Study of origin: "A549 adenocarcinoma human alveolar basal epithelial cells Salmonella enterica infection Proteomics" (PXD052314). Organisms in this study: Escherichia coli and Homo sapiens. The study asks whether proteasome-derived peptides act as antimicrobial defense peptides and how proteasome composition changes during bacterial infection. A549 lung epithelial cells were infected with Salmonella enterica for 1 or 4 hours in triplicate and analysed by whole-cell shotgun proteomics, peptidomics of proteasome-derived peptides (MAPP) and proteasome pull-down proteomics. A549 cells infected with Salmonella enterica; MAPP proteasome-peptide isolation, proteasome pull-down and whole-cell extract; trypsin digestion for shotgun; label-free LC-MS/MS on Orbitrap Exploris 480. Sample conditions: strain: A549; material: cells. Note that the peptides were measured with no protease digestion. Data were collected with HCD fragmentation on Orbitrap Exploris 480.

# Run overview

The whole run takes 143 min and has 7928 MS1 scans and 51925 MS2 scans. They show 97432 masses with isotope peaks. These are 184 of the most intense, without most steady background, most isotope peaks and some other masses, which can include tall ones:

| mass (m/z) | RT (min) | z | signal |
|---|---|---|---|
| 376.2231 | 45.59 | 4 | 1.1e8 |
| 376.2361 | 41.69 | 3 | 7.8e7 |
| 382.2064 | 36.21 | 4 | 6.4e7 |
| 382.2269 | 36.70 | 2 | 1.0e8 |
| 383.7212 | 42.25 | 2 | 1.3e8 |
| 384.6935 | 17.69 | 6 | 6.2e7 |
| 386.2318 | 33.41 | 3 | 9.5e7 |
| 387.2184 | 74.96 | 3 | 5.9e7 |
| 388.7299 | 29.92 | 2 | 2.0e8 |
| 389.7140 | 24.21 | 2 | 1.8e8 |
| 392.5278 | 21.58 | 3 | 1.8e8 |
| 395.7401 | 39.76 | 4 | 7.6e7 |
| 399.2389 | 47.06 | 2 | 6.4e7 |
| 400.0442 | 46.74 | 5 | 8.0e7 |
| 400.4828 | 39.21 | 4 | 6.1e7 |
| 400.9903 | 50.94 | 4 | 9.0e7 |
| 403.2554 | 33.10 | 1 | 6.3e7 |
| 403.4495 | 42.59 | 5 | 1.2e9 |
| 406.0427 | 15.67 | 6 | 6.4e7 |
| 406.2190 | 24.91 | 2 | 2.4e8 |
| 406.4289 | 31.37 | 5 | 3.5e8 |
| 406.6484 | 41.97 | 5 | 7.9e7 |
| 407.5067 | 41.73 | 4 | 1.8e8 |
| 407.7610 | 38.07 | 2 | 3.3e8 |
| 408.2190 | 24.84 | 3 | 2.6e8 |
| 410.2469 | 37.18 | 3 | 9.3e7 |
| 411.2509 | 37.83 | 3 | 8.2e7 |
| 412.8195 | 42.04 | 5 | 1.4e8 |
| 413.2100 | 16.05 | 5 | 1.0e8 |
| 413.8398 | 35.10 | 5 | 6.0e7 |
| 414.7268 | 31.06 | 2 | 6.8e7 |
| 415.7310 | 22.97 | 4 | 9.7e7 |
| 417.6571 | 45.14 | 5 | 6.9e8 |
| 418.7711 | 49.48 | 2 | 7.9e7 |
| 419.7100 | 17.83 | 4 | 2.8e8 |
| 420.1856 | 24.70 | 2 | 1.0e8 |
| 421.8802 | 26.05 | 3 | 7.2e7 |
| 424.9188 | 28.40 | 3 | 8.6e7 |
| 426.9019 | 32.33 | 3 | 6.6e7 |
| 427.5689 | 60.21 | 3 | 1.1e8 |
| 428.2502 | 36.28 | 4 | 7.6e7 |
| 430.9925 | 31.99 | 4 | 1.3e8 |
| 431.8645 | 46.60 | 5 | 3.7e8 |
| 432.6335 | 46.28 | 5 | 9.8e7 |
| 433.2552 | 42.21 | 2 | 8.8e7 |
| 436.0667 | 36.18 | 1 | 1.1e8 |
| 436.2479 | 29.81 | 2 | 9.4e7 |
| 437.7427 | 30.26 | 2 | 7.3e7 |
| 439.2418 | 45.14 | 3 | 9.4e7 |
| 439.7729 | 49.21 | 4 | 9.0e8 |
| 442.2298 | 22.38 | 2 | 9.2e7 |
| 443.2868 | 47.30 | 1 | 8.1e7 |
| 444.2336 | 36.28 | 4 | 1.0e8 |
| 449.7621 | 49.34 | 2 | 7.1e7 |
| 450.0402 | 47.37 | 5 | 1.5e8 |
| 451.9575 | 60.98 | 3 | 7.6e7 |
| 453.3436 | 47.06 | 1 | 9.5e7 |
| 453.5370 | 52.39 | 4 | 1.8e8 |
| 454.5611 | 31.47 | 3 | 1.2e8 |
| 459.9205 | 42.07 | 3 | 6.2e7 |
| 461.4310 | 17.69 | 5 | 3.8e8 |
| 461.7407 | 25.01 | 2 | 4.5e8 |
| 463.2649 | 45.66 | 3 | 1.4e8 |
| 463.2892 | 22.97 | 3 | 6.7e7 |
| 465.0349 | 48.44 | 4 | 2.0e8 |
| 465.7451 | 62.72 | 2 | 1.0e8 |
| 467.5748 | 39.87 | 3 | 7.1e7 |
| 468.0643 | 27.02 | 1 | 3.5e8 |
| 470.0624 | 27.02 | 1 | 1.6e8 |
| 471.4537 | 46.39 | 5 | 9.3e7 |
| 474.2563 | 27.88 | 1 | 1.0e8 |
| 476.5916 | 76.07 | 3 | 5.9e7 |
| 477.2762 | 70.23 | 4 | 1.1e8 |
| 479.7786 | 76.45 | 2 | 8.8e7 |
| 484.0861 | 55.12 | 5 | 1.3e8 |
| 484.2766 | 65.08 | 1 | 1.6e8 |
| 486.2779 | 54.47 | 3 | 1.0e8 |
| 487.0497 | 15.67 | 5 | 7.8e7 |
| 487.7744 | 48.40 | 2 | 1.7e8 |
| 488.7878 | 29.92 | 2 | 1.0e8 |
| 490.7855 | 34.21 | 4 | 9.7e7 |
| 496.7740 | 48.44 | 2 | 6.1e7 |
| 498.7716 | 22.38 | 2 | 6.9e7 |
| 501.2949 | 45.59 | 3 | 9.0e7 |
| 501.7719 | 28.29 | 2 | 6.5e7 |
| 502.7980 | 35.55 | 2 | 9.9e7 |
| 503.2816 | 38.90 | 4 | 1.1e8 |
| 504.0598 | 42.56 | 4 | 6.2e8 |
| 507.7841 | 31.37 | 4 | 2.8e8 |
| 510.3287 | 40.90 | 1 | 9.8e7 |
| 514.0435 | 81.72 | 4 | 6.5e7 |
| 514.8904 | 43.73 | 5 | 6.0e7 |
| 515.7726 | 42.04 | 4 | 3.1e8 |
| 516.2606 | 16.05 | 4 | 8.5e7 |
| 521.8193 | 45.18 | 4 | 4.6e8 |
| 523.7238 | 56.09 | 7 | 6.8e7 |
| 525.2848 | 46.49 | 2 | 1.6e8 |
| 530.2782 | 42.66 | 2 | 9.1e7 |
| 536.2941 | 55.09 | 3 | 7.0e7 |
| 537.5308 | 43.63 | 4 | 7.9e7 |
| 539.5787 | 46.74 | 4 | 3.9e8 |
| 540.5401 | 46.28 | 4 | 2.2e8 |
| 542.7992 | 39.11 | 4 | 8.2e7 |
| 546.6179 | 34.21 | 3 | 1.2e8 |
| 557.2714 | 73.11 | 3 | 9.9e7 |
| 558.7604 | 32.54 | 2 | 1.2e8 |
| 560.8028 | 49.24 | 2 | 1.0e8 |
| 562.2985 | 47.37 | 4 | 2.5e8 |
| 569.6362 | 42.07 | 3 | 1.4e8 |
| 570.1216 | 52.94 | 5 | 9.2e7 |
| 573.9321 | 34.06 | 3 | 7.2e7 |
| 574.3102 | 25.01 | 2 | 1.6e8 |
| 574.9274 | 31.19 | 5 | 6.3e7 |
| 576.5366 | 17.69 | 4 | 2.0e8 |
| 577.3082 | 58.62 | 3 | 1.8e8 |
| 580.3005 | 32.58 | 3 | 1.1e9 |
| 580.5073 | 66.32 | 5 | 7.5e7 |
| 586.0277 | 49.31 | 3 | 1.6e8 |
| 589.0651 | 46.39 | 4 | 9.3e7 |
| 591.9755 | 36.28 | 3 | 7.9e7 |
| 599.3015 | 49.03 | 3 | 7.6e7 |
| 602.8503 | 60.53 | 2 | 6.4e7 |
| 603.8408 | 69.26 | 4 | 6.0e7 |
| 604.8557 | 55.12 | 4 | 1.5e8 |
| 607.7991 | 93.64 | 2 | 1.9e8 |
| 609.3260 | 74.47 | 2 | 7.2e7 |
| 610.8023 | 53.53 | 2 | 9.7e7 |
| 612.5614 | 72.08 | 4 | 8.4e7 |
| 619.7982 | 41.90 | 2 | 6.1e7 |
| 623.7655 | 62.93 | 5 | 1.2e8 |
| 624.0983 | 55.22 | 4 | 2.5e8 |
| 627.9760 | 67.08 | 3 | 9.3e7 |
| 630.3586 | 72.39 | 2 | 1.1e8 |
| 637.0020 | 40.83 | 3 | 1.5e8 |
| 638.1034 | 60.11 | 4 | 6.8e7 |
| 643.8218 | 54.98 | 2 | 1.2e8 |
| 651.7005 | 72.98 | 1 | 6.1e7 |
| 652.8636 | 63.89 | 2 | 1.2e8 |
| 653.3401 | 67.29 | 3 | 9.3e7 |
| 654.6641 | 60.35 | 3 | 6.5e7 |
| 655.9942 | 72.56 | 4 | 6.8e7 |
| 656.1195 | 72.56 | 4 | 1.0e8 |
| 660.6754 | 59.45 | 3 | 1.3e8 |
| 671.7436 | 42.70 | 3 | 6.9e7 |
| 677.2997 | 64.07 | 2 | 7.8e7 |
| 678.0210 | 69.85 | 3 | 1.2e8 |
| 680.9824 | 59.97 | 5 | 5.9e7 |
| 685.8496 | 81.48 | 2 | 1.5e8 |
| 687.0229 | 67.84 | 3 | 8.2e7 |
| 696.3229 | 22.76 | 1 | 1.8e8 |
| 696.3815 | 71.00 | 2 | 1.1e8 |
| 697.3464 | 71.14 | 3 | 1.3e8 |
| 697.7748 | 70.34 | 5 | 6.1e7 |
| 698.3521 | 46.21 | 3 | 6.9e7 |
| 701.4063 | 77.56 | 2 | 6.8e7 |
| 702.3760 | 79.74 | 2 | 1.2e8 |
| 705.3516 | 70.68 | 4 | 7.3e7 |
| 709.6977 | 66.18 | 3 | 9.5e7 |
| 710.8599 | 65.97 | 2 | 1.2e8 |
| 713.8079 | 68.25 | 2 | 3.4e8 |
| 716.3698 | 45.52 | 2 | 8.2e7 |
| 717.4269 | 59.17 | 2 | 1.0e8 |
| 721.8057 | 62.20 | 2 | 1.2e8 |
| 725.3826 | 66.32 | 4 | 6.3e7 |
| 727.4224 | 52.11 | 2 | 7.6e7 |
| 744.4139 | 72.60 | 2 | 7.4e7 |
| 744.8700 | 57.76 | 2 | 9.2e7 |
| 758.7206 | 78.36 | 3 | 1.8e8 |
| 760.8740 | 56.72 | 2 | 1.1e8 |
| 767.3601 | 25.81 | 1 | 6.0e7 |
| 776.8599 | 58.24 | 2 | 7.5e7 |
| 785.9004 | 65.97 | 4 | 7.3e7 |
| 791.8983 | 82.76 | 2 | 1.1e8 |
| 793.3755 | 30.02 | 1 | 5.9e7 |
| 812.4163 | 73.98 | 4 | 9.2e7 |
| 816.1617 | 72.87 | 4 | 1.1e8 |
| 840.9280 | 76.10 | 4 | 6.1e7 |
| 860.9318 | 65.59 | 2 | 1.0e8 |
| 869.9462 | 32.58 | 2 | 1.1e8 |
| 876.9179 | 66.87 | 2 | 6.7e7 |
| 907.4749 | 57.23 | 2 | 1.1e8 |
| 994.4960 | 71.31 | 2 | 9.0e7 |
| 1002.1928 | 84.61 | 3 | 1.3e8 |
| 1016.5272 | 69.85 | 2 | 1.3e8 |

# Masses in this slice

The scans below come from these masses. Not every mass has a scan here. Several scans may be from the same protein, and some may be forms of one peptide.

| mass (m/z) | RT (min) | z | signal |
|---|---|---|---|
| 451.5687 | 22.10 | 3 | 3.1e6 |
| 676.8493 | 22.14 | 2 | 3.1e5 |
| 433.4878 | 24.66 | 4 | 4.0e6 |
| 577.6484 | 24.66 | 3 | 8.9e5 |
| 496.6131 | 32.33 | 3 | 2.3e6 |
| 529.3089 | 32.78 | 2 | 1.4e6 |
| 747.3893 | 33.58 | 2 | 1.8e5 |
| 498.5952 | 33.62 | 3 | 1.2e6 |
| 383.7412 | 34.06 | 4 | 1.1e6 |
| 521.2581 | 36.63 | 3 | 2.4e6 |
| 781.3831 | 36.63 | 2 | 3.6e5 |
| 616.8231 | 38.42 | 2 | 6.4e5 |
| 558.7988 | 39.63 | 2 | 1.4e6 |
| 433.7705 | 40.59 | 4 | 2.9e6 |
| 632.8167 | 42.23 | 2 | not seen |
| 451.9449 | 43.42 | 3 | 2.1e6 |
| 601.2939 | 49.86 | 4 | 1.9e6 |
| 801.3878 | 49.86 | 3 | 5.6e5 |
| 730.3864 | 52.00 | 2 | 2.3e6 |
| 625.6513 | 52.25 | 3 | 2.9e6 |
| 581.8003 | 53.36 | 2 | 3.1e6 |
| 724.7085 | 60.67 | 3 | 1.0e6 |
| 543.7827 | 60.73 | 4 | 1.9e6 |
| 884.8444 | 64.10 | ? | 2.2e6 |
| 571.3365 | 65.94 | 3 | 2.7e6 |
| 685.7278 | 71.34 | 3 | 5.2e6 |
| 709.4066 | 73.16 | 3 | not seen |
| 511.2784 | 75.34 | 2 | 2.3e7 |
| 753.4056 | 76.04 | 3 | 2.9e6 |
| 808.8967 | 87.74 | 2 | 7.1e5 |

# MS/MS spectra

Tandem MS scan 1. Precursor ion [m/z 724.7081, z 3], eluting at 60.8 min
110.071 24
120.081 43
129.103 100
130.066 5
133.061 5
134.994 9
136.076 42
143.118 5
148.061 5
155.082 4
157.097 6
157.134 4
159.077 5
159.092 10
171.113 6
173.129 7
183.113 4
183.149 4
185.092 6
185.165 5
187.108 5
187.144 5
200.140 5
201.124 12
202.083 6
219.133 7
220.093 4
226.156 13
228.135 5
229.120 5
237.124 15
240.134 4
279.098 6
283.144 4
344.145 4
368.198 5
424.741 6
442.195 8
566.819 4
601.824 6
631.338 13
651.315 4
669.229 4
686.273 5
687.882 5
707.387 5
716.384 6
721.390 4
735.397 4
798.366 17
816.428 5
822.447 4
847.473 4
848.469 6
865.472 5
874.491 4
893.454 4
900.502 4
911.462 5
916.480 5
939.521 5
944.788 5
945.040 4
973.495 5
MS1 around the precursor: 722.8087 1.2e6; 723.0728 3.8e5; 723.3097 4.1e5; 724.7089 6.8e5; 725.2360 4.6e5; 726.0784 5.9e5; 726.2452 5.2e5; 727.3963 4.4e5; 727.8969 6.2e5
Assigned peaks: 148.061 y1, 798.366 y6, 911.462 y7, 228.135 b3, 735.397 b7, 368.198 b7++, 848.469 b8, 424.741 b8++, 566.819 b11++, 631.338 b12++, 687.882 b13++, 893.454 y7-H2O, 865.472 b16-NH3++, 200.140 a3, 651.315 int PKFYD, 110.071 imm H, 120.081 imm F, 136.076 imm Y
Putative peptide: AGVDHRVILGNELPKFYDE 90%
From: Proteasome subunit beta type-9 (PSMB9, P28065)

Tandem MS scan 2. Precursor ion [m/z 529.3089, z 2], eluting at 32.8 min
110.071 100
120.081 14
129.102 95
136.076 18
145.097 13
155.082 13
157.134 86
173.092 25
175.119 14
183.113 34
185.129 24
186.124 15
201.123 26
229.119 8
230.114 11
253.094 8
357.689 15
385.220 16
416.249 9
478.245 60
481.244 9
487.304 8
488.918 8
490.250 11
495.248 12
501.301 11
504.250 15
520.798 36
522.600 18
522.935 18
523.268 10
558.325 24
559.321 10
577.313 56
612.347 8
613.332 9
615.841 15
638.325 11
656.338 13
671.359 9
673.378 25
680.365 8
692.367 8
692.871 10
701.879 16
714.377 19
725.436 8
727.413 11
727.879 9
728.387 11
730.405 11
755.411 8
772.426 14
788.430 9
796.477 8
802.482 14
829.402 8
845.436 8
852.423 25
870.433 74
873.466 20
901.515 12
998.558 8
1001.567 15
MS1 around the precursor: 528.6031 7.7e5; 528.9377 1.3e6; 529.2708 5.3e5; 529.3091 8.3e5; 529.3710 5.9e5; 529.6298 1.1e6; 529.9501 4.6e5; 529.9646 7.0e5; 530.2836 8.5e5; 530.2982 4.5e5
Assigned peaks: 175.119 y1, 788.430 y7, 901.515 y8, 385.220 b3, 612.347 b5, 725.436 b6, 796.477 b7, 520.798 parent-NH3++
Putative peptide: RLDVQLASR 90%
From: COMM domain-containing protein 2 (COMMD2, Q86X83)
Another precursor seems to contribute: EAERIGVDHVARMT (3+, m/z 528.60): 478.245 y4, 577.313 y5, 656.338 b6, 714.377 y6, 755.411 b7, 829.402 y7, 870.433 b8

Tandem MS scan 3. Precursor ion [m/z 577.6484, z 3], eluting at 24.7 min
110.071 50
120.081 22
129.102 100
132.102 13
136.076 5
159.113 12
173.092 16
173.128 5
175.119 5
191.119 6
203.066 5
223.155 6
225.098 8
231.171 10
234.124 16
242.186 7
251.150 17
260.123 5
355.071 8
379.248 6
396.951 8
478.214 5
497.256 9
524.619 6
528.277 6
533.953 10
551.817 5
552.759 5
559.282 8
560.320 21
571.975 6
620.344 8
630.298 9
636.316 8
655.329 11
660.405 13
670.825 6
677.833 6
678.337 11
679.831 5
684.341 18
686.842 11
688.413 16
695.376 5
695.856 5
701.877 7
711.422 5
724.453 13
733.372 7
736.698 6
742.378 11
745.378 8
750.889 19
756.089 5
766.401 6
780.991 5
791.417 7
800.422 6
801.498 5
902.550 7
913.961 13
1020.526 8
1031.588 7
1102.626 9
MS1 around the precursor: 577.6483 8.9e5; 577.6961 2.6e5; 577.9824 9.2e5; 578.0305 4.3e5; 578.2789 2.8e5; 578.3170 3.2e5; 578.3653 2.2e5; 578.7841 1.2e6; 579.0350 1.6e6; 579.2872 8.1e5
Assigned peaks: 132.102 y1, 231.171 y2, 711.422 y6, 745.378 y13++, 497.256 y13+++, 242.186 b2, 379.248 b3, 1020.526 b9, 636.316 b11++, 686.842 b12++, 750.889 b13++, 800.422 b14++, 677.833 b12-H2O++, 742.378 b13-NH3++, 791.417 b14-H2O++, 571.975 parent-NH3+++, 110.071 imm H
Putative peptide: KLHLNQNGDHNTKVL 99%
From: COMM domain-containing protein 2 (COMMD2, Q86X83)

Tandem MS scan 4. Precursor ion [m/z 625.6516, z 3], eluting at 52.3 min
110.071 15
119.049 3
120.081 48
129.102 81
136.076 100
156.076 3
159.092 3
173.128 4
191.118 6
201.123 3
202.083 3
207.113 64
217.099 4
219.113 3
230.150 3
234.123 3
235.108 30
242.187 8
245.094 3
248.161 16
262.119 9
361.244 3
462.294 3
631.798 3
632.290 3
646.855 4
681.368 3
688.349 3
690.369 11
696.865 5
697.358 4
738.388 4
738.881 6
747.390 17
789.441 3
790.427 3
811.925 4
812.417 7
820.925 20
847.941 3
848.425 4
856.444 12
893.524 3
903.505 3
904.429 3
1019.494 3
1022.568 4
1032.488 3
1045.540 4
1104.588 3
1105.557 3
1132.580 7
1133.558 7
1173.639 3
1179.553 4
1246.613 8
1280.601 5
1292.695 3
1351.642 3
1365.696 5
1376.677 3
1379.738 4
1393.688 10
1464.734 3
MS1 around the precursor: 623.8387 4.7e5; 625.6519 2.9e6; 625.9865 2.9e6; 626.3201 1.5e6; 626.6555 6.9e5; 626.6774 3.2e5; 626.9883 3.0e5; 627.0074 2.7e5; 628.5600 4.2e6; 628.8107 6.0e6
Assigned peaks: 248.161 y2, 361.244 y3, 462.294 y4, 893.524 y7, 1022.568 y8, 1292.695 y11, 646.855 y11++, 1379.738 y12, 690.369 y12++, 747.390 y13++, 820.925 y14++, 856.444 y15++, 235.108 b2, 230.150 y2-H2O, 681.368 y12-H2O++, 738.388 y13-H2O++, 738.881 y13-NH3++, 811.925 y14-H2O++, 812.417 y14-NH3++, 217.099 b2-H2O, 207.113 a2, 191.118 int AF-CO, 202.083 int NS, 219.113 int AF, 234.123 int FN-CO, 242.187 int LK, 262.119 int FN, 120.081 imm F, 136.076 imm Y
Putative peptide: YAFNSGNVERFQTLKT 99%
From: 26S proteasome non-ATPase regulatory subunit 13 (PSMD13, Q9UNM6)

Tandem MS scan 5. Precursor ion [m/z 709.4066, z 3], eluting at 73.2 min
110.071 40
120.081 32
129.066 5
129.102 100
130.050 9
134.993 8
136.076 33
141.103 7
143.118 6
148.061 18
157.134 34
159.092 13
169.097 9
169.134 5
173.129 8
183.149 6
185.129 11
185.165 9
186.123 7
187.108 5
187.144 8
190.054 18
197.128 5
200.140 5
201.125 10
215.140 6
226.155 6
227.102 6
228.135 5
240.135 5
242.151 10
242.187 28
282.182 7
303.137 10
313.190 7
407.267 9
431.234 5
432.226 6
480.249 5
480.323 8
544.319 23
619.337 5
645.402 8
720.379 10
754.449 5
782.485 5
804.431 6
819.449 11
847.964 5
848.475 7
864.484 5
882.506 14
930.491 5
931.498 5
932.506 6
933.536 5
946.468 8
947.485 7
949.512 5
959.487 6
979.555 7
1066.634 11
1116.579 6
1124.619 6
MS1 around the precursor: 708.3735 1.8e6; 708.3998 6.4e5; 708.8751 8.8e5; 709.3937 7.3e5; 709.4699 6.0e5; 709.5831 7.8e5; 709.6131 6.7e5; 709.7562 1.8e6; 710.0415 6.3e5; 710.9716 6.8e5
Assigned peaks: 148.061 y1, 619.337 y5, 720.379 y6, 819.449 y7, 185.129 b2, 242.151 b3, 313.190 b4, 1066.634 b11, 754.449 b15++, 933.536 b18++, 130.050 y1-H2O, 930.491 y8-NH3, 157.134 a2, 931.498 y8-NH3 13C, 932.506 y8-NH3 13C2
Putative peptide: AIGALKLNIGDLQVTKETIE 99%
From: 26S proteasome non-ATPase regulatory subunit 13 (PSMD13, Q9UNM6)

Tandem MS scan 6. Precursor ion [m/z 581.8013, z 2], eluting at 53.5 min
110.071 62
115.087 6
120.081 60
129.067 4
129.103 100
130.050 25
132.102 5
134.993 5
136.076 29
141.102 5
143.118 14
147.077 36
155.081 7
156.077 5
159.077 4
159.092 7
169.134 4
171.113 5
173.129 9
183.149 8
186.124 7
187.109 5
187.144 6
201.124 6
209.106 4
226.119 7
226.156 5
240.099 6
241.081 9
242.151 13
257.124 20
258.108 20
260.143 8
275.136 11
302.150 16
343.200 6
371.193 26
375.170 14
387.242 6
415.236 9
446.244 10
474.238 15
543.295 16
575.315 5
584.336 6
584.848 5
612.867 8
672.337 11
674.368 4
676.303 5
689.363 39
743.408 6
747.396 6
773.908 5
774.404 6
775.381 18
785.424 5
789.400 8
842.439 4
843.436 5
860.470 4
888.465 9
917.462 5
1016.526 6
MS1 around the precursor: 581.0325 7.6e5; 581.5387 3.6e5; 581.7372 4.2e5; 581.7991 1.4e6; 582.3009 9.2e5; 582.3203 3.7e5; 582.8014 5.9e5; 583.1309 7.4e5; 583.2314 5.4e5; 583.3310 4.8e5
Assigned peaks: 147.077 y1, 275.136 y2, 689.363 y6, 260.143 b2, 375.170 b3, 474.238 b4, 775.381 b7, 888.465 b8, 1016.526 b9, 129.067 y1-H2O, 130.050 y1-NH3, 257.124 y2-H2O, 258.108 y2-NH3, 371.193 y3-NH3, 672.337 y6-NH3, 446.244 a4, 860.470 a8, 302.150 int PGF, 343.200 int KDV, 415.236 int PGFL, 543.295 int PGFLQ, 120.081 imm F
Putative peptide: MKDVPGFLQQ 99%
From: 26S proteasome non-ATPase regulatory subunit 13 (PSMD13, Q9UNM6)

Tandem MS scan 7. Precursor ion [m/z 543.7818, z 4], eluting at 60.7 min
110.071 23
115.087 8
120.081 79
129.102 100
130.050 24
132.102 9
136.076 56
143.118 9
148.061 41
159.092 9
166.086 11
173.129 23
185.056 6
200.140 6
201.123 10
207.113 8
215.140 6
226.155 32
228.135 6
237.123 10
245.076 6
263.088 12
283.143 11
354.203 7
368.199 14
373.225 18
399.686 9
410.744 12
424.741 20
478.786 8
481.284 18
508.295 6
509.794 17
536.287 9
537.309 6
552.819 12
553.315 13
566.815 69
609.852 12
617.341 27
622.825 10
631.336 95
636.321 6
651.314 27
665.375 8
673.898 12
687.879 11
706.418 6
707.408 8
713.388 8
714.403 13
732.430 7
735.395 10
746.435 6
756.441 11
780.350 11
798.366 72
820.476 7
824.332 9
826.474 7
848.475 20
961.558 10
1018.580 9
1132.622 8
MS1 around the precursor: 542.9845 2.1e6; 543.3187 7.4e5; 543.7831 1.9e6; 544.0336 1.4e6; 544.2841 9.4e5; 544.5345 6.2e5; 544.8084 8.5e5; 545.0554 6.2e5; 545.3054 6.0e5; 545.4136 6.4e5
Same neutral mass as scan 1, at another charge and at about the same time. Recurring here: scan 1's b7++, b8, b8++, b11++, b12++, b13++, y1 and y6.
Assigned peaks: 148.061 y1, 263.088 y2, 798.366 y6, 399.686 y6++, 228.135 b3, 636.321 b6, 735.395 b7, 368.199 b7++, 848.475 b8, 424.741 b8++, 961.558 b9, 481.284 b9++, 1018.580 b10, 509.794 b10++, 1132.622 b11, 566.815 b11++, 631.336 b12++, 687.879 b13++, 130.050 y1-H2O, 245.076 y2-H2O, 780.350 y6-H2O, 622.825 b12-NH3++, 200.140 a3, 820.476 a8, 226.155 int PK, 373.225 int PKF, 536.287 int PKFY, 651.314 int PKFYD, 110.071 imm H, 120.081 imm F, 136.076 imm Y
Putative peptide: AGVDHRVILGNELPKFYDE 99%
From: Proteasome subunit beta type-9 (PSMB9, P28065)

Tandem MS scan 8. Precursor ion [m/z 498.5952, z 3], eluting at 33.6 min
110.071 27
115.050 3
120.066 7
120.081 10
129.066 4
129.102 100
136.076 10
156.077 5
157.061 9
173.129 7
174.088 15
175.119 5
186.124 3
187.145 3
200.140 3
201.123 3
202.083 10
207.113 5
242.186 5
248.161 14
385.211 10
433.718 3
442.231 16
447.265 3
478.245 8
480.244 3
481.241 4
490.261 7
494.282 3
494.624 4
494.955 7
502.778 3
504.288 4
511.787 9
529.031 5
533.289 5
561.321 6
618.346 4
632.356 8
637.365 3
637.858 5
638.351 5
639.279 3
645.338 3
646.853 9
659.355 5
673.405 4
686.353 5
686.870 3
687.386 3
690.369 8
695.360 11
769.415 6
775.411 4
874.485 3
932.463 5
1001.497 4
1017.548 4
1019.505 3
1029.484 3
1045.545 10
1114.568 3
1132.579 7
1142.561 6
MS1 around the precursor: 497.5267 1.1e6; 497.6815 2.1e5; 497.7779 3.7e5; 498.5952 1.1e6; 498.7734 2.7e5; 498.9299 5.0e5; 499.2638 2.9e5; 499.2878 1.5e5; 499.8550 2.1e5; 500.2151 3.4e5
Against scan 4, the neutral mass is about 381.17 Da lighter. Shared peaks include that scan's y2, y11++ and y12++.
Assigned peaks: 120.066 y1, 248.161 y2, 447.265 y7++, 511.787 y8++, 561.321 y9++, 618.346 y10++, 646.853 y11++, 690.369 y12++, 202.083 b2, 502.778 y8-H2O++, 174.088 a2, 120.081 imm F
Putative peptide: NSGNVERFQTLKT 99%
From: 26S proteasome non-ATPase regulatory subunit 13 (PSMD13, Q9UNM6)

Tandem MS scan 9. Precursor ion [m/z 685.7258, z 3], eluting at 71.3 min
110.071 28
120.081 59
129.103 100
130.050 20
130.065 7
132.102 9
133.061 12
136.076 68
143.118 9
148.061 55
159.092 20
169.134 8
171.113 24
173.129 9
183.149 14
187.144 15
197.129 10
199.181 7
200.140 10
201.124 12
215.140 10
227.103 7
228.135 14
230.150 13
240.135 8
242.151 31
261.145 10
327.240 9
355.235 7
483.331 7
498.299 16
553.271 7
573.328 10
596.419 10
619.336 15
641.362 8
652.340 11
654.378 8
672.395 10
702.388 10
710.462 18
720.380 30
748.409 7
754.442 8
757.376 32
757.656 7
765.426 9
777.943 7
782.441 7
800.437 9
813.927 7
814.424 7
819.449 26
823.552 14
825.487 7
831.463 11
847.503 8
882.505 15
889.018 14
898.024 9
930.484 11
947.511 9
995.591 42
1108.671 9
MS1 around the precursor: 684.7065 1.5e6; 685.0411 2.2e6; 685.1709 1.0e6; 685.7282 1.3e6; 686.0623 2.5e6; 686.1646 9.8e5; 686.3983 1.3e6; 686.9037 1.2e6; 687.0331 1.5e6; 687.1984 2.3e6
Against scan 5, this peptide measures about 71.04 Da lighter. Recurring here: that scan's y1, y5, y6 and y7. Moved by the same mass, divided by the ion's charge: that scan's b3 to 171.113 (b2 here), b4 to 242.151 (b3 here), b11 to 995.591 (b10 here), b18++ to 898.024 (b17++ here).
Assigned peaks: 148.061 y1, 261.145 y2, 619.336 y5, 720.380 y6, 819.449 y7, 947.511 y8, 171.113 b2, 242.151 b3, 355.235 b4, 483.331 b5, 596.419 b6, 710.462 b7, 823.552 b8, 995.591 b10, 498.299 b10++, 1108.671 b11, 847.503 b16++, 898.024 b17++, 130.050 y1-H2O, 930.484 y8-NH3, 889.018 b17-H2O++, 143.118 a2, 327.240 a4
Putative peptide: IGALKLNIGDLQVTKETIE 99%
From: 26S proteasome non-ATPase regulatory subunit 13 (PSMD13, Q9UNM6)

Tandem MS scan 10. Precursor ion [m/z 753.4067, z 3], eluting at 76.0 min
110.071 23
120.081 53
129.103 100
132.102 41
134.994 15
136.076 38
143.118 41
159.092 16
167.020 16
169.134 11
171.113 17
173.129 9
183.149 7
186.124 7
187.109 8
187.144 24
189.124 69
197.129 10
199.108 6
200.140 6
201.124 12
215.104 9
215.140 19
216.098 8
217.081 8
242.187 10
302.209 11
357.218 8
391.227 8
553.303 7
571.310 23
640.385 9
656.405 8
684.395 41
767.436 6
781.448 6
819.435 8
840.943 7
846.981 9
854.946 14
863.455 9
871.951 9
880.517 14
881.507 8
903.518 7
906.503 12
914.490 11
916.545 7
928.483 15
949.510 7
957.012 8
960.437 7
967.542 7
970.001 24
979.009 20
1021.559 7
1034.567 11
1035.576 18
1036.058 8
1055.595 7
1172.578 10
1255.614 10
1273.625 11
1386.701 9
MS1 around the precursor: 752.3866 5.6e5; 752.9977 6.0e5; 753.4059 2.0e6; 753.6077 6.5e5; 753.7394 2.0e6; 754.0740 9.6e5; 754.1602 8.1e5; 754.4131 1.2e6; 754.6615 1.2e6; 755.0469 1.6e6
Assigned peaks: 132.102 y1, 189.124 y2, 302.209 y3, 906.503 y8, 1034.567 y9, 215.104 b2, 571.310 b5, 684.395 b6, 781.448 b7, 391.227 b7++, 880.517 b8, 967.542 b9, 819.435 b14++, 854.946 b15++, 928.483 b16++, 979.009 b17++, 171.113 y2-H2O, 957.012 y17-H2O++, 553.303 b5-H2O, 970.001 b17-H2O++, 187.109 a2, 169.134 int PV-CO, 187.144 int TL-CO, 197.129 int PV, 215.140 int TL, 217.081 int SE, 242.187 int IK, 120.081 imm F
Putative peptide: VDIKDLPVSEQQERAFTLGL 99%
From: 26S proteasome non-ATPase regulatory subunit 13 (PSMD13, Q9UNM6)

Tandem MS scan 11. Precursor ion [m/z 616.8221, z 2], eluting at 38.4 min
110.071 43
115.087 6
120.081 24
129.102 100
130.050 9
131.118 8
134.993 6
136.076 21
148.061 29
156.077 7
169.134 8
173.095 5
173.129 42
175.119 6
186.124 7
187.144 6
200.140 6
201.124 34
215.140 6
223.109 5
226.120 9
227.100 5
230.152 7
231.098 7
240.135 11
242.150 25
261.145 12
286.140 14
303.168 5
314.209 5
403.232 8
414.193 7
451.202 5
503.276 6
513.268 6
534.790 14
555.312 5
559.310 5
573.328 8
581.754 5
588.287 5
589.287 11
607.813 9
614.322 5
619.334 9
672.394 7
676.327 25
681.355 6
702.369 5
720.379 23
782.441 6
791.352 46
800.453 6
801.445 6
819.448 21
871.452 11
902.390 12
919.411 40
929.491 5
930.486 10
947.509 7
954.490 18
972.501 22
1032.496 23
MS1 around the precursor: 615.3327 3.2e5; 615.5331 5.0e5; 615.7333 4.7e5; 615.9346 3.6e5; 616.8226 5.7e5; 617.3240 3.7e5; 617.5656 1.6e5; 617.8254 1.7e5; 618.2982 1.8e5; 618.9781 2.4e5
Against scan 9, the neutral mass is about 822.53 Da lighter. Recurring here: scan 9's y1, y2, y5, y6, y7 and y8. Moved by the same mass: that scan's b11 to 286.140 (b3 here).
Assigned peaks: 148.061 y1, 261.145 y2, 619.334 y5, 720.379 y6, 819.448 y7, 947.509 y8, 286.140 b3, 513.268 b5, 871.452 b8, 972.501 b9, 130.050 y1-H2O, 702.369 y6-H2O, 929.491 y8-H2O, 930.486 y8-NH3, 954.490 b9-H2O, 607.813 parent-H2O++
Putative peptide: GDLQVTKETIE 99%
From: 26S proteasome non-ATPase regulatory subunit 13 (PSMD13, Q9UNM6)
Another precursor seems to contribute: SLLQDSGEVRE (2+, m/z 616.81): 201.124 b2, 314.209 b3, 403.232 y3, 676.327 y6, 791.352 y7, 919.411 y8, 1032.496 y9

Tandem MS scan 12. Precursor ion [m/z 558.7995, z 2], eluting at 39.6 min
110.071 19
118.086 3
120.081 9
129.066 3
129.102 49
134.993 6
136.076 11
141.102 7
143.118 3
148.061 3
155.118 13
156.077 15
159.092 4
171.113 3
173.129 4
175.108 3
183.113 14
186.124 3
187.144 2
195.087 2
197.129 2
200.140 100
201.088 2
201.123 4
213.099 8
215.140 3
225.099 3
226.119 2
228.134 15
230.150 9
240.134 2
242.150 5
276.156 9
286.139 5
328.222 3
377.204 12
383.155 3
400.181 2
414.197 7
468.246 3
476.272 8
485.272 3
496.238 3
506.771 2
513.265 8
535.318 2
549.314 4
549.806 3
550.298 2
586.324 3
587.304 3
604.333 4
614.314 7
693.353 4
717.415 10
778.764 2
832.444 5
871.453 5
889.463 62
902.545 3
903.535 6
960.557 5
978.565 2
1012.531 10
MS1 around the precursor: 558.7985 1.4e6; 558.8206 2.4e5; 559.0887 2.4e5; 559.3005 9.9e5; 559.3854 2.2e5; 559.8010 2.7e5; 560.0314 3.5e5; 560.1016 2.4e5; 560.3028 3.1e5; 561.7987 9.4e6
Assigned peaks: 148.061 y1, 276.156 y2, 377.204 y3, 476.272 y4, 604.333 y5, 717.415 y6, 832.444 y7, 889.463 y8, 228.134 b2, 400.181 b4, 513.265 b5, 485.272 b9++, 586.324 y5-H2O, 587.304 y5-NH3, 871.453 y8-H2O, 383.155 b4-NH3, 496.238 b5-NH3, 200.140 a2, 143.118 int IG-CO, 171.113 int IG, 173.129 int VT-CO, 183.113 int VT-H2O, 201.123 int VT, 230.150 int TK, 242.150 int LQ, 286.139 int IGD, 414.197 int GDLQ
Putative peptide: NIGDLQVTKE 99%
From: 26S proteasome non-ATPase regulatory subunit 13 (PSMD13, Q9UNM6)

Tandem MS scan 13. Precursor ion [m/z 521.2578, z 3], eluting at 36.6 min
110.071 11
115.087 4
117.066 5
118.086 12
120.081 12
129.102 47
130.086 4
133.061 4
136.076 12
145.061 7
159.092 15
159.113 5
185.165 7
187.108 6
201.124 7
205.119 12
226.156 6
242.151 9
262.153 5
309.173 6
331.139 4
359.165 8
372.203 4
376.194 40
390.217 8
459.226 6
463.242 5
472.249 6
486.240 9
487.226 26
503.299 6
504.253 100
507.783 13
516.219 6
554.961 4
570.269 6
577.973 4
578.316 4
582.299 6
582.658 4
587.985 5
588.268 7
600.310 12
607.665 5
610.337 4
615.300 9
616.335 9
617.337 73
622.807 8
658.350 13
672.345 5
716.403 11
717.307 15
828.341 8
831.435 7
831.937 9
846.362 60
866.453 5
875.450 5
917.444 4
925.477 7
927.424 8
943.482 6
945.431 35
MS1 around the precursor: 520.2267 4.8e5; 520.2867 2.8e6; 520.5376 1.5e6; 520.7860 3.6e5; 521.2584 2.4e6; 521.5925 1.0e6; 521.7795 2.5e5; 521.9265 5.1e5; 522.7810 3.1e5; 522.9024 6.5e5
Assigned peaks: 133.061 y1, 376.194 y3, 504.253 y4, 617.337 y5, 309.173 y5++, 716.403 y6, 145.061 b2, 331.139 b3, 588.268 b5, 359.165 b6++, 846.362 b7, 945.431 b8, 486.240 y4-H2O, 487.226 y4-NH3, 600.310 y5-NH3, 570.269 b5-H2O, 828.341 b7-H2O, 927.424 b8-H2O, 117.066 a2, 242.151 int LQ, 372.203 int GWK, 159.092 imm W
Putative peptide: SGWKEEEVLQSRN 99%
From: ETS-related transcription factor Elf-3 (ELF3, P78545)

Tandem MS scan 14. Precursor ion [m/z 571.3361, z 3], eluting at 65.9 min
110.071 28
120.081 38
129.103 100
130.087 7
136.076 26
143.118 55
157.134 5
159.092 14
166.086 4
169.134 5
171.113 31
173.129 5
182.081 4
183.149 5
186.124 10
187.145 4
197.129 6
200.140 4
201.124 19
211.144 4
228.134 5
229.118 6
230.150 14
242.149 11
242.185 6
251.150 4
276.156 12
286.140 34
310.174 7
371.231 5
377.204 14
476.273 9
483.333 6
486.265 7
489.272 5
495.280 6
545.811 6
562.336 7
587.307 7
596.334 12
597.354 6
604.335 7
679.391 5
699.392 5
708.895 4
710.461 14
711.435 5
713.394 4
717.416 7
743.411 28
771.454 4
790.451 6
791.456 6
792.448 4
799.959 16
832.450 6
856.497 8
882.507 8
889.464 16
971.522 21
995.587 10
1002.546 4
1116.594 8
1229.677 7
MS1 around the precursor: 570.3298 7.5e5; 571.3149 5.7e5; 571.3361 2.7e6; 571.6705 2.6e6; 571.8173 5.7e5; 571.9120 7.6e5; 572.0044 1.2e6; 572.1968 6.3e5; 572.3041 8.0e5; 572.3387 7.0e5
Relative to scan 9, this peptide measures about 343.17 Da lighter. Shared peaks include that scan's b2, b3, b5, b7 and b10. Moved by the same mass: scan 9's y6 to 377.204 (y3 here), y7 to 476.273 (y4 here), y8 to 604.335 (y5 here).
Assigned peaks: 276.156 y2, 377.204 y3, 476.273 y4, 604.335 y5, 717.416 y6, 832.450 y7, 889.464 y8, 1002.546 y9, 1116.594 y10, 1229.677 y11, 679.391 y12++, 771.454 y14++, 799.959 y15++, 171.113 b2, 242.149 b3, 483.333 b5, 710.461 b7, 995.587 b10, 587.307 y5-NH3, 791.456 y15-NH3++, 143.118 a2, 286.140 int IGD
Putative peptide: IGALKLNIGDLQVTKE 99%
From: 26S proteasome non-ATPase regulatory subunit 13 (PSMD13, Q9UNM6)

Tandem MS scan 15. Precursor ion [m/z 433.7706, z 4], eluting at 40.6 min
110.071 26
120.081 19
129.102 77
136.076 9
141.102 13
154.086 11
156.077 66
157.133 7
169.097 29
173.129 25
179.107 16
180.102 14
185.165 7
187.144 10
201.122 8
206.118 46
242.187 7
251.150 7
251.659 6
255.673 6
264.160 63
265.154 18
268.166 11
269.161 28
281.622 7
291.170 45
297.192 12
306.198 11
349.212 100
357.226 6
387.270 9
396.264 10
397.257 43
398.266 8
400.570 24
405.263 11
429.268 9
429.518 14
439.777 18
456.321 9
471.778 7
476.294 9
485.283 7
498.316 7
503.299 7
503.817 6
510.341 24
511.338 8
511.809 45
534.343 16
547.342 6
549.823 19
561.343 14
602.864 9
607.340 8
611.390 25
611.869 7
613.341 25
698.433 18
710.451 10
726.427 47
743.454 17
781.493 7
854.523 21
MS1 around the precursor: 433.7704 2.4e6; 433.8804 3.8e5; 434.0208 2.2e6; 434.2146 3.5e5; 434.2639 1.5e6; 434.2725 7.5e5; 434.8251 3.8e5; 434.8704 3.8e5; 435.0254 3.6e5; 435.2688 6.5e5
Assigned peaks: 156.077 y1, 269.161 y2, 397.257 y3, 510.341 y4, 255.673 y4++, 611.390 y5, 306.198 y5++, 710.451 y6, 781.493 y7, 439.777 y8++, 201.122 b2, 357.226 b3, 485.283 b4, 613.341 b5, 726.427 b6, 854.523 b7, 476.294 b8++, 511.809 b9++, 561.343 b10++, 611.869 b11++, 251.150 y2-H2O, 297.192 y5-H2O++, 503.299 b9-NH3++, 602.864 b11-H2O++, 173.129 a2, 698.433 a6, 429.268 parent-H2O++++, 429.518 parent-NH3++++, 141.102 int PA-CO, 169.097 int PA, 242.187 int IK, 268.166 int PAV, 396.264 int KPAV, 456.321 int TIKL, 110.071 imm H
Putative peptide: SLRQQIKPAVTIKLH 99%
From: COMM domain-containing protein 2 (COMMD2, Q86X83)

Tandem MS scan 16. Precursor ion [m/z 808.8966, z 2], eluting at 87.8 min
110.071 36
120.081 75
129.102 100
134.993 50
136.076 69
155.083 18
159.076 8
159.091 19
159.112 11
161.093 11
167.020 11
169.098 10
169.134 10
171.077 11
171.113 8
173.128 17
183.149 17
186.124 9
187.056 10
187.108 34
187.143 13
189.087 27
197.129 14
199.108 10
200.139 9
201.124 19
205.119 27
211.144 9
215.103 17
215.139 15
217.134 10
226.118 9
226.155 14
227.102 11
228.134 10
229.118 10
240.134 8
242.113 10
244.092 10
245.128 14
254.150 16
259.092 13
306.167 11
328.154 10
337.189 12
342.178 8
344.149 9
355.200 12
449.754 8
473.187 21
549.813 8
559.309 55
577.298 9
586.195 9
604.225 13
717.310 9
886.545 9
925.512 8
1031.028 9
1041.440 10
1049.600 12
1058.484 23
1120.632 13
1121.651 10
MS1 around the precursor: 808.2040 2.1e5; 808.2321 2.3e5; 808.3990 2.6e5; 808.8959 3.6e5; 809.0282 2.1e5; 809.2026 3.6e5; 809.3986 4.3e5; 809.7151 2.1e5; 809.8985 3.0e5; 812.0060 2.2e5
Assigned peaks: 205.119 y2, 306.167 y3, 559.309 y6, 215.103 b2, 344.149 b3, 473.187 b4, 604.225 b5, 717.310 b6, 1058.484 b9, 1041.440 b9-NH3, 187.108 a2, 254.150 int PGV, 342.178 int LNN, 355.200 int PGVT
Putative peptide: DVEEMLNNLPGVTSV 99%
From: 26S proteasome non-ATPase regulatory subunit 13 (PSMD13, Q9UNM6)

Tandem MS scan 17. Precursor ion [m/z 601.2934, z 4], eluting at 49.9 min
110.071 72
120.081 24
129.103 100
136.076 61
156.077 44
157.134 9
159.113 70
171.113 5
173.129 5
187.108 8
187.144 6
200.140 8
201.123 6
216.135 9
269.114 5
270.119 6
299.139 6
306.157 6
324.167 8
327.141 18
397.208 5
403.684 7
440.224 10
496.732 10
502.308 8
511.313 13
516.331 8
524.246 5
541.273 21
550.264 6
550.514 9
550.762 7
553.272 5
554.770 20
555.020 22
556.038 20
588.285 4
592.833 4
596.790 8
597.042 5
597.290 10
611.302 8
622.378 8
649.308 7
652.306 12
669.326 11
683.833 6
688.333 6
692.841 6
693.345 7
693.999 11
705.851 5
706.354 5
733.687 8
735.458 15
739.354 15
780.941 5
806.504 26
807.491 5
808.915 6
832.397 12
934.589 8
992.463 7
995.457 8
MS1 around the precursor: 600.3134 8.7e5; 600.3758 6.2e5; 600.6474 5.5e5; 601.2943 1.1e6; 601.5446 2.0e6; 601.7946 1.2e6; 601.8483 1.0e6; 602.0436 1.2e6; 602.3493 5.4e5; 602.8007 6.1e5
Assigned peaks: 156.077 y1, 270.119 y2, 327.141 y3, 440.224 y4, 541.273 y5, 669.326 y6, 832.397 y7, 995.457 y8, 649.308 y11++, 705.851 y12++, 739.354 y18+++, 554.770 y18++++, 187.108 b2, 324.167 b3, 992.463 b8, 496.732 b8++, 553.272 b9++, 596.790 b10++, 524.246 y5-NH3, 652.306 y6-NH3, 597.290 y10-NH3++, 306.157 b3-H2O, 550.264 b5-NH3, 588.285 b10-NH3++, 159.113 a2, 597.042 parent-NH3++++, 171.113 int IG, 173.129 int LS-CO, 201.123 int LS, 216.135 int SK, 110.071 imm H, 120.081 imm F, 136.076 imm Y, 555.020 y18++++ 13C, 706.354 y12++ 13C
Putative peptide: SVHSRFYDLSSKYYQTIGNH 99%
From: 26S proteasome non-ATPase regulatory subunit 13 (PSMD13, Q9UNM6)

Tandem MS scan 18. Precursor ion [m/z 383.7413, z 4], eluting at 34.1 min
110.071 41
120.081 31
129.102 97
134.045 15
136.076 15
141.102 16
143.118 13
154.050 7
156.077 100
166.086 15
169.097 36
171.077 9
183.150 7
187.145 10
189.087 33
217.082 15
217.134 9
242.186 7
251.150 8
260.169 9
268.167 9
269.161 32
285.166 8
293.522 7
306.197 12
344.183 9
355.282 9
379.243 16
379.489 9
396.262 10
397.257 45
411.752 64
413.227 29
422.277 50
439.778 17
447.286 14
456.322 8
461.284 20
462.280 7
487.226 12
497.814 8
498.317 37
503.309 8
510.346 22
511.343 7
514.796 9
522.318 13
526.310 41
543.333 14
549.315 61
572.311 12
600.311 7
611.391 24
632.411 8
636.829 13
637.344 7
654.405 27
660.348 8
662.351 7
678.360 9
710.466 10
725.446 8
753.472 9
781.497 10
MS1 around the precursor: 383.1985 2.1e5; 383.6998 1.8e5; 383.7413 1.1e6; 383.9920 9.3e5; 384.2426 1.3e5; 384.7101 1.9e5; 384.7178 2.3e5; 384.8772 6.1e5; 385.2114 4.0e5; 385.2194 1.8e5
Relative to scan 15, the neutral mass is about 200.12 Da lighter. The peaks in common include scan 15's y2, y3, y4, y5, y5++, y6, y7 and y8++. Moved by the same mass, divided by the ion's charge: scan 15's b4 to 285.166 (b2 here), b5 to 413.227 (b3 here), b6 to 526.310 (b4 here), b7 to 654.405 (b5 here), b9++ to 411.752 (b7++ here).
Assigned peaks: 156.077 y1, 269.161 y2, 397.257 y3, 510.346 y4, 611.391 y5, 306.197 y5++, 710.466 y6, 781.497 y7, 439.778 y8++, 293.522 y8+++, 285.166 b2, 413.227 b3, 526.310 b4, 654.405 b5, 411.752 b7++, 461.284 b8++, 379.243 b10+++, 251.150 y2-H2O, 498.317 a4, 379.489 parent-NH3++++, 141.102 int PA-CO, 169.097 int PA, 242.186 int IK, 268.167 int PAV, 396.262 int KPAV, 456.322 int TIKL, 110.071 imm H
Putative peptide: RQQIKPAVTIKLH 99%
From: COMM domain-containing protein 2 (COMMD2, Q86X83)

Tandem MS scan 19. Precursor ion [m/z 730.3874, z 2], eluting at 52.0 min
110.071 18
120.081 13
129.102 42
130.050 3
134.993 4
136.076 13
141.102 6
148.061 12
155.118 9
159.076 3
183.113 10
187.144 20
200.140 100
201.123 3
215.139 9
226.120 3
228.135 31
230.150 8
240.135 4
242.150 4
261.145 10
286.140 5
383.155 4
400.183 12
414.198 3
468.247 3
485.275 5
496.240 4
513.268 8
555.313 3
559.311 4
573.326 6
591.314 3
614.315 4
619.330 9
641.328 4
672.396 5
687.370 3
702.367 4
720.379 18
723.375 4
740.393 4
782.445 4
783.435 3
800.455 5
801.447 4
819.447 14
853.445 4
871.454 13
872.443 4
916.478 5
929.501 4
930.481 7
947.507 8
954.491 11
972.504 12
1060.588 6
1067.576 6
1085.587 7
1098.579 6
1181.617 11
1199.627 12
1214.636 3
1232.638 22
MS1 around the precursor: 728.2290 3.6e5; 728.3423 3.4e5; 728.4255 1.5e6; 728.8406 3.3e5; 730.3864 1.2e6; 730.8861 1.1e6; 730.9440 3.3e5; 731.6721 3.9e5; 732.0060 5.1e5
Compared with scan 11, this peptide measures about 227.13 Da heavier. Shared peaks include scan 11's y1, y2, y5, y6, y7 and y8. Moved by the same mass: scan 11's b3 to 513.268 (b5 here), b5 to 740.393 (b7 here), b8 to 1098.579 (b10 here), b9 to 1199.627 (b11 here).
Assigned peaks: 148.061 y1, 261.145 y2, 619.330 y5, 720.379 y6, 819.447 y7, 947.507 y8, 1060.588 y9, 1232.638 y11, 228.135 b2, 400.183 b4, 513.268 b5, 641.328 b6, 740.393 b7, 485.275 b9++, 1098.579 b10, 1199.627 b11, 130.050 y1-H2O, 702.367 y6-H2O, 929.501 y8-H2O, 930.481 y8-NH3, 1214.636 y11-H2O, 383.155 b4-NH3, 496.240 b5-NH3, 723.375 b7-NH3, 1181.617 b11-H2O, 591.314 b11-H2O++, 200.140 a2, 183.113 int VT-H2O, 187.144 int TI-CO, 201.123 int VT, 215.139 int TI, 230.150 int TK, 242.150 int LQ, 286.140 int IGD, 414.198 int GDLQ
Putative peptide: NIGDLQVTKETIE 99%
From: 26S proteasome non-ATPase regulatory subunit 13 (PSMD13, Q9UNM6)

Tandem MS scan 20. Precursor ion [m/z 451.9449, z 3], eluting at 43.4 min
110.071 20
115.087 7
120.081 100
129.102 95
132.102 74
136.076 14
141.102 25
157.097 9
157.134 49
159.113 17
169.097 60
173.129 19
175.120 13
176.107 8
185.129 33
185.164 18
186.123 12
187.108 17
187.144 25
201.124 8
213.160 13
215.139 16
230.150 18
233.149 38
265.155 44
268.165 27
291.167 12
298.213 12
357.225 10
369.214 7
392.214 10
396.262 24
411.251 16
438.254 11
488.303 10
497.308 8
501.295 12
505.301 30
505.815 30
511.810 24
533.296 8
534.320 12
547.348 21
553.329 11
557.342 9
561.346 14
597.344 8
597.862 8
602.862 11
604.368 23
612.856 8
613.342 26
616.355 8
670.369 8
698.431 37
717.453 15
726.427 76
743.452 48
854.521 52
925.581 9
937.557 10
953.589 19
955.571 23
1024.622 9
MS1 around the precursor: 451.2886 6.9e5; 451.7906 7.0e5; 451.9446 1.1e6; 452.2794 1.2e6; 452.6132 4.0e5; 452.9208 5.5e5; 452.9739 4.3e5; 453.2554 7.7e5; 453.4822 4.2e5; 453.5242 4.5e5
Relative to scan 15, this peptide measures about 378.24 Da lighter. Recurring here: that scan's b2, b3, b5, b6, b7, b9++ and b10++. Moved by the same mass: scan 15's y4 to 132.102 (y1 here), y5 to 233.149 (y2 here).
Assigned peaks: 132.102 y1, 233.149 y2, 201.124 b2, 357.225 b3, 613.342 b5, 726.427 b6, 854.521 b7, 511.810 b9++, 561.346 b10++, 215.139 y2-H2O, 602.862 b11-H2O++, 173.129 a2, 698.431 a6, 268.165 int PAV, 369.214 int PAVT, 396.262 int KPAV
Putative peptide: SLRQQIKPAVTI 99%
From: COMM domain-containing protein 2 (COMMD2, Q86X83)

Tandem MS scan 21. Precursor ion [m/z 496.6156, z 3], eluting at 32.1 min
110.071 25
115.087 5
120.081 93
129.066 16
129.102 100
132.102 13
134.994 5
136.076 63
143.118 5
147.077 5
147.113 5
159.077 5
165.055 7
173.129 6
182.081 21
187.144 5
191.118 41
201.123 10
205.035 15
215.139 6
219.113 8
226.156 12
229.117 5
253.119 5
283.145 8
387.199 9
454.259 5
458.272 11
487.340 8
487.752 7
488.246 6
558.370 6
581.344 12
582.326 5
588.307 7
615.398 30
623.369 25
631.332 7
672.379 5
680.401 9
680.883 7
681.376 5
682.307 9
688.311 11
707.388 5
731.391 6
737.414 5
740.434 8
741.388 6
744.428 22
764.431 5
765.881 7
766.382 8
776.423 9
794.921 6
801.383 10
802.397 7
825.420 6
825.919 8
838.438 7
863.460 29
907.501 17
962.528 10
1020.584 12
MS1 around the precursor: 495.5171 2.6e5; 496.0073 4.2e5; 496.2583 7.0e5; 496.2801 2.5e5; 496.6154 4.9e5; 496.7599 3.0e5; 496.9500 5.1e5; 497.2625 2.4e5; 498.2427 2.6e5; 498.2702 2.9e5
Assigned peaks: 132.102 y1, 487.340 y4, 558.370 y5, 615.398 y6, 744.428 y7, 907.501 y8, 454.259 y8++, 1020.584 y9, 623.369 y11++, 680.401 y12++, 129.066 b2, 581.344 b6, 707.388 y13-NH3++, 136.076 imm Y
Putative peptide: GANPKIYEGAARKL 99%
From: COMM domain-containing protein 2 (COMMD2, Q86X83)

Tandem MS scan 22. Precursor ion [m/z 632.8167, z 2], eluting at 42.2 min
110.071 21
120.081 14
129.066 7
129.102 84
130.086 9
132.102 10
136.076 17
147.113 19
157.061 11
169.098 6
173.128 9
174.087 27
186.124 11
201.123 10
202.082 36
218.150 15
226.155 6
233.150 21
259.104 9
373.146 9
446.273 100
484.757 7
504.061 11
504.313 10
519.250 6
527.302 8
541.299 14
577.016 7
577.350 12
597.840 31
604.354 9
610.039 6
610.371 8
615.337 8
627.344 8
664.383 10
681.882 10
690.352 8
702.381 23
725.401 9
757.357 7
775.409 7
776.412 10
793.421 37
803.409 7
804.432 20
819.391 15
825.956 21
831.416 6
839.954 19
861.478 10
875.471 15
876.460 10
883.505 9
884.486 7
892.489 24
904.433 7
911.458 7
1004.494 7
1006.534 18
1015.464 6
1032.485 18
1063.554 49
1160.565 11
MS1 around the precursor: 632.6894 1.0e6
Assigned peaks: 132.102 y1, 233.150 y2, 664.383 y5, 793.421 y6, 892.489 y7, 1006.534 y8, 1063.554 y9, 202.082 b2, 259.104 b3, 373.146 b4, 757.357 b7, 904.433 b8, 1032.485 b9, 775.409 y6-H2O, 1015.464 b9-NH3, 174.087 a2, 1004.494 a9, 120.081 imm F
Putative peptide: NSGNVERFQTL 99%
From: 26S proteasome non-ATPase regulatory subunit 13 (PSMD13, Q9UNM6)

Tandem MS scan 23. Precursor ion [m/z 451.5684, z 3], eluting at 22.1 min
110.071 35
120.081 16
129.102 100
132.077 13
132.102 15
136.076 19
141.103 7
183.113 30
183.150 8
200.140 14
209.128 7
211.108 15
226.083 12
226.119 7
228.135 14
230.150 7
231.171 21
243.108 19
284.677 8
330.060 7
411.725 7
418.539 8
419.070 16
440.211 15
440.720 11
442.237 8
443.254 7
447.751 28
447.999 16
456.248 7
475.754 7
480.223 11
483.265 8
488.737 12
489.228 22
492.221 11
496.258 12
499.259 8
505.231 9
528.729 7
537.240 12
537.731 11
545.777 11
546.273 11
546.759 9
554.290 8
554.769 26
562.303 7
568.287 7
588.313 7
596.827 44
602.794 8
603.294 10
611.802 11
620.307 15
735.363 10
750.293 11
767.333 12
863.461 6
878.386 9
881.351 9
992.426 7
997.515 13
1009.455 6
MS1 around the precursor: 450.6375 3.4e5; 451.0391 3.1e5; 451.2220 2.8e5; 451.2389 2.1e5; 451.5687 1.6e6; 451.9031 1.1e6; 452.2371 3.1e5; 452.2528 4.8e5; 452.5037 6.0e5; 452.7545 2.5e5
Assigned peaks: 132.102 y1, 231.171 y2, 442.237 y8++, 997.515 y9, 499.259 y9++, 620.307 y11++, 228.135 b2, 554.290 y10-H2O++, 554.769 y10-NH3++, 611.802 y11-NH3++, 211.108 b2-NH3, 602.794 b11-NH3++, 200.140 a2, 110.071 imm H, 603.294 b11-NH3++ 13C
Putative peptide: LNQNGDHNTKVL 99%
From: COMM domain-containing protein 2 (COMMD2, Q86X83)

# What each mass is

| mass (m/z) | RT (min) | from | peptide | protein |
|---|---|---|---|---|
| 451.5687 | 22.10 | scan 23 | LNQNGDHNTKVL | COMMD2 |
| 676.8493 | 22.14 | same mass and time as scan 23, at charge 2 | LNQNGDHNTKVL | COMMD2 |
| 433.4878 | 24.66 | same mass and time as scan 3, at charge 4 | KLHLNQNGDHNTKVL | COMMD2 |
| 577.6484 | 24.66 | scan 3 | KLHLNQNGDHNTKVL | COMMD2 |
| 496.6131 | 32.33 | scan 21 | GANPKIYEGAARKL | COMMD2 |
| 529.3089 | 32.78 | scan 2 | RLDVQLASR | COMMD2 |
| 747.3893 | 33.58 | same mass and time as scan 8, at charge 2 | NSGNVERFQTLKT | PSMD13 |
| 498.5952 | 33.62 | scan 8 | NSGNVERFQTLKT | PSMD13 |
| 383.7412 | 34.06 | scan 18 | RQQIKPAVTIKLH | COMMD2 |
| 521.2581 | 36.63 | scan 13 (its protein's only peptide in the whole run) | SGWKEEEVLQSRN | ELF3 (rests on one peptide) |
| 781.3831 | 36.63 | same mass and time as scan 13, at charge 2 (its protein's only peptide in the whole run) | SGWKEEEVLQSRN | ELF3 (rests on one peptide) |
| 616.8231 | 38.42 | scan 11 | GDLQVTKETIE | PSMD13 |
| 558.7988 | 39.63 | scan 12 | NIGDLQVTKE | PSMD13 |
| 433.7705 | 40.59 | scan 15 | SLRQQIKPAVTIKLH | COMMD2 |
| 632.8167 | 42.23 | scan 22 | NSGNVERFQTL | PSMD13 |
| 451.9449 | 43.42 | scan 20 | SLRQQIKPAVTI | COMMD2 |
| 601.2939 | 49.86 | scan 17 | SVHSRFYDLSSKYYQTIGNH | PSMD13 |
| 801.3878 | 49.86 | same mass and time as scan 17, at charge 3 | SVHSRFYDLSSKYYQTIGNH | PSMD13 |
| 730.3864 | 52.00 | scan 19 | NIGDLQVTKETIE | PSMD13 |
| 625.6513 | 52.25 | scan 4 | YAFNSGNVERFQTLKT | PSMD13 |
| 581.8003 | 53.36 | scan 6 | MKDVPGFLQQ | PSMD13 |
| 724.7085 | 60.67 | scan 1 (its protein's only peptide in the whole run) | AGVDHRVILGNELPKFYDE | PSMB9 (rests on one peptide) |
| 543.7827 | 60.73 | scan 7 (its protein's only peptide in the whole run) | AGVDHRVILGNELPKFYDE | PSMB9 (rests on one peptide) |
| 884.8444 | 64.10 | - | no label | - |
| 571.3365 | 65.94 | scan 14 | IGALKLNIGDLQVTKE | PSMD13 |
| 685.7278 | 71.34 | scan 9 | IGALKLNIGDLQVTKETIE | PSMD13 |
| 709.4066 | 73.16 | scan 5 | AIGALKLNIGDLQVTKETIE | PSMD13 |
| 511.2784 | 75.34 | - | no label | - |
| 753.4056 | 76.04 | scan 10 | VDIKDLPVSEQQERAFTLGL | PSMD13 |
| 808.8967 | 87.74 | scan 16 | DVEEMLNNLPGVTSV | PSMD13 |

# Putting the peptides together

- Scans 2, 3, 15, 18, 20, 21 and 23: 7 peptides of COMM domain-containing protein 2 (COMMD2, Q86X83). These scans cover residues 38-51 and 130-165 of its 199 residues.
- Scans 4, 5, 6, 8, 9, 10, 11, 12, 14, 16, 17, 19 and 22: 13 peptides of 26S proteasome non-ATPase regulatory subunit 13 (PSMD13, Q9UNM6). These scans cover residues 1-10, 117-169, 183-202 and 238-253 of its 376 residues.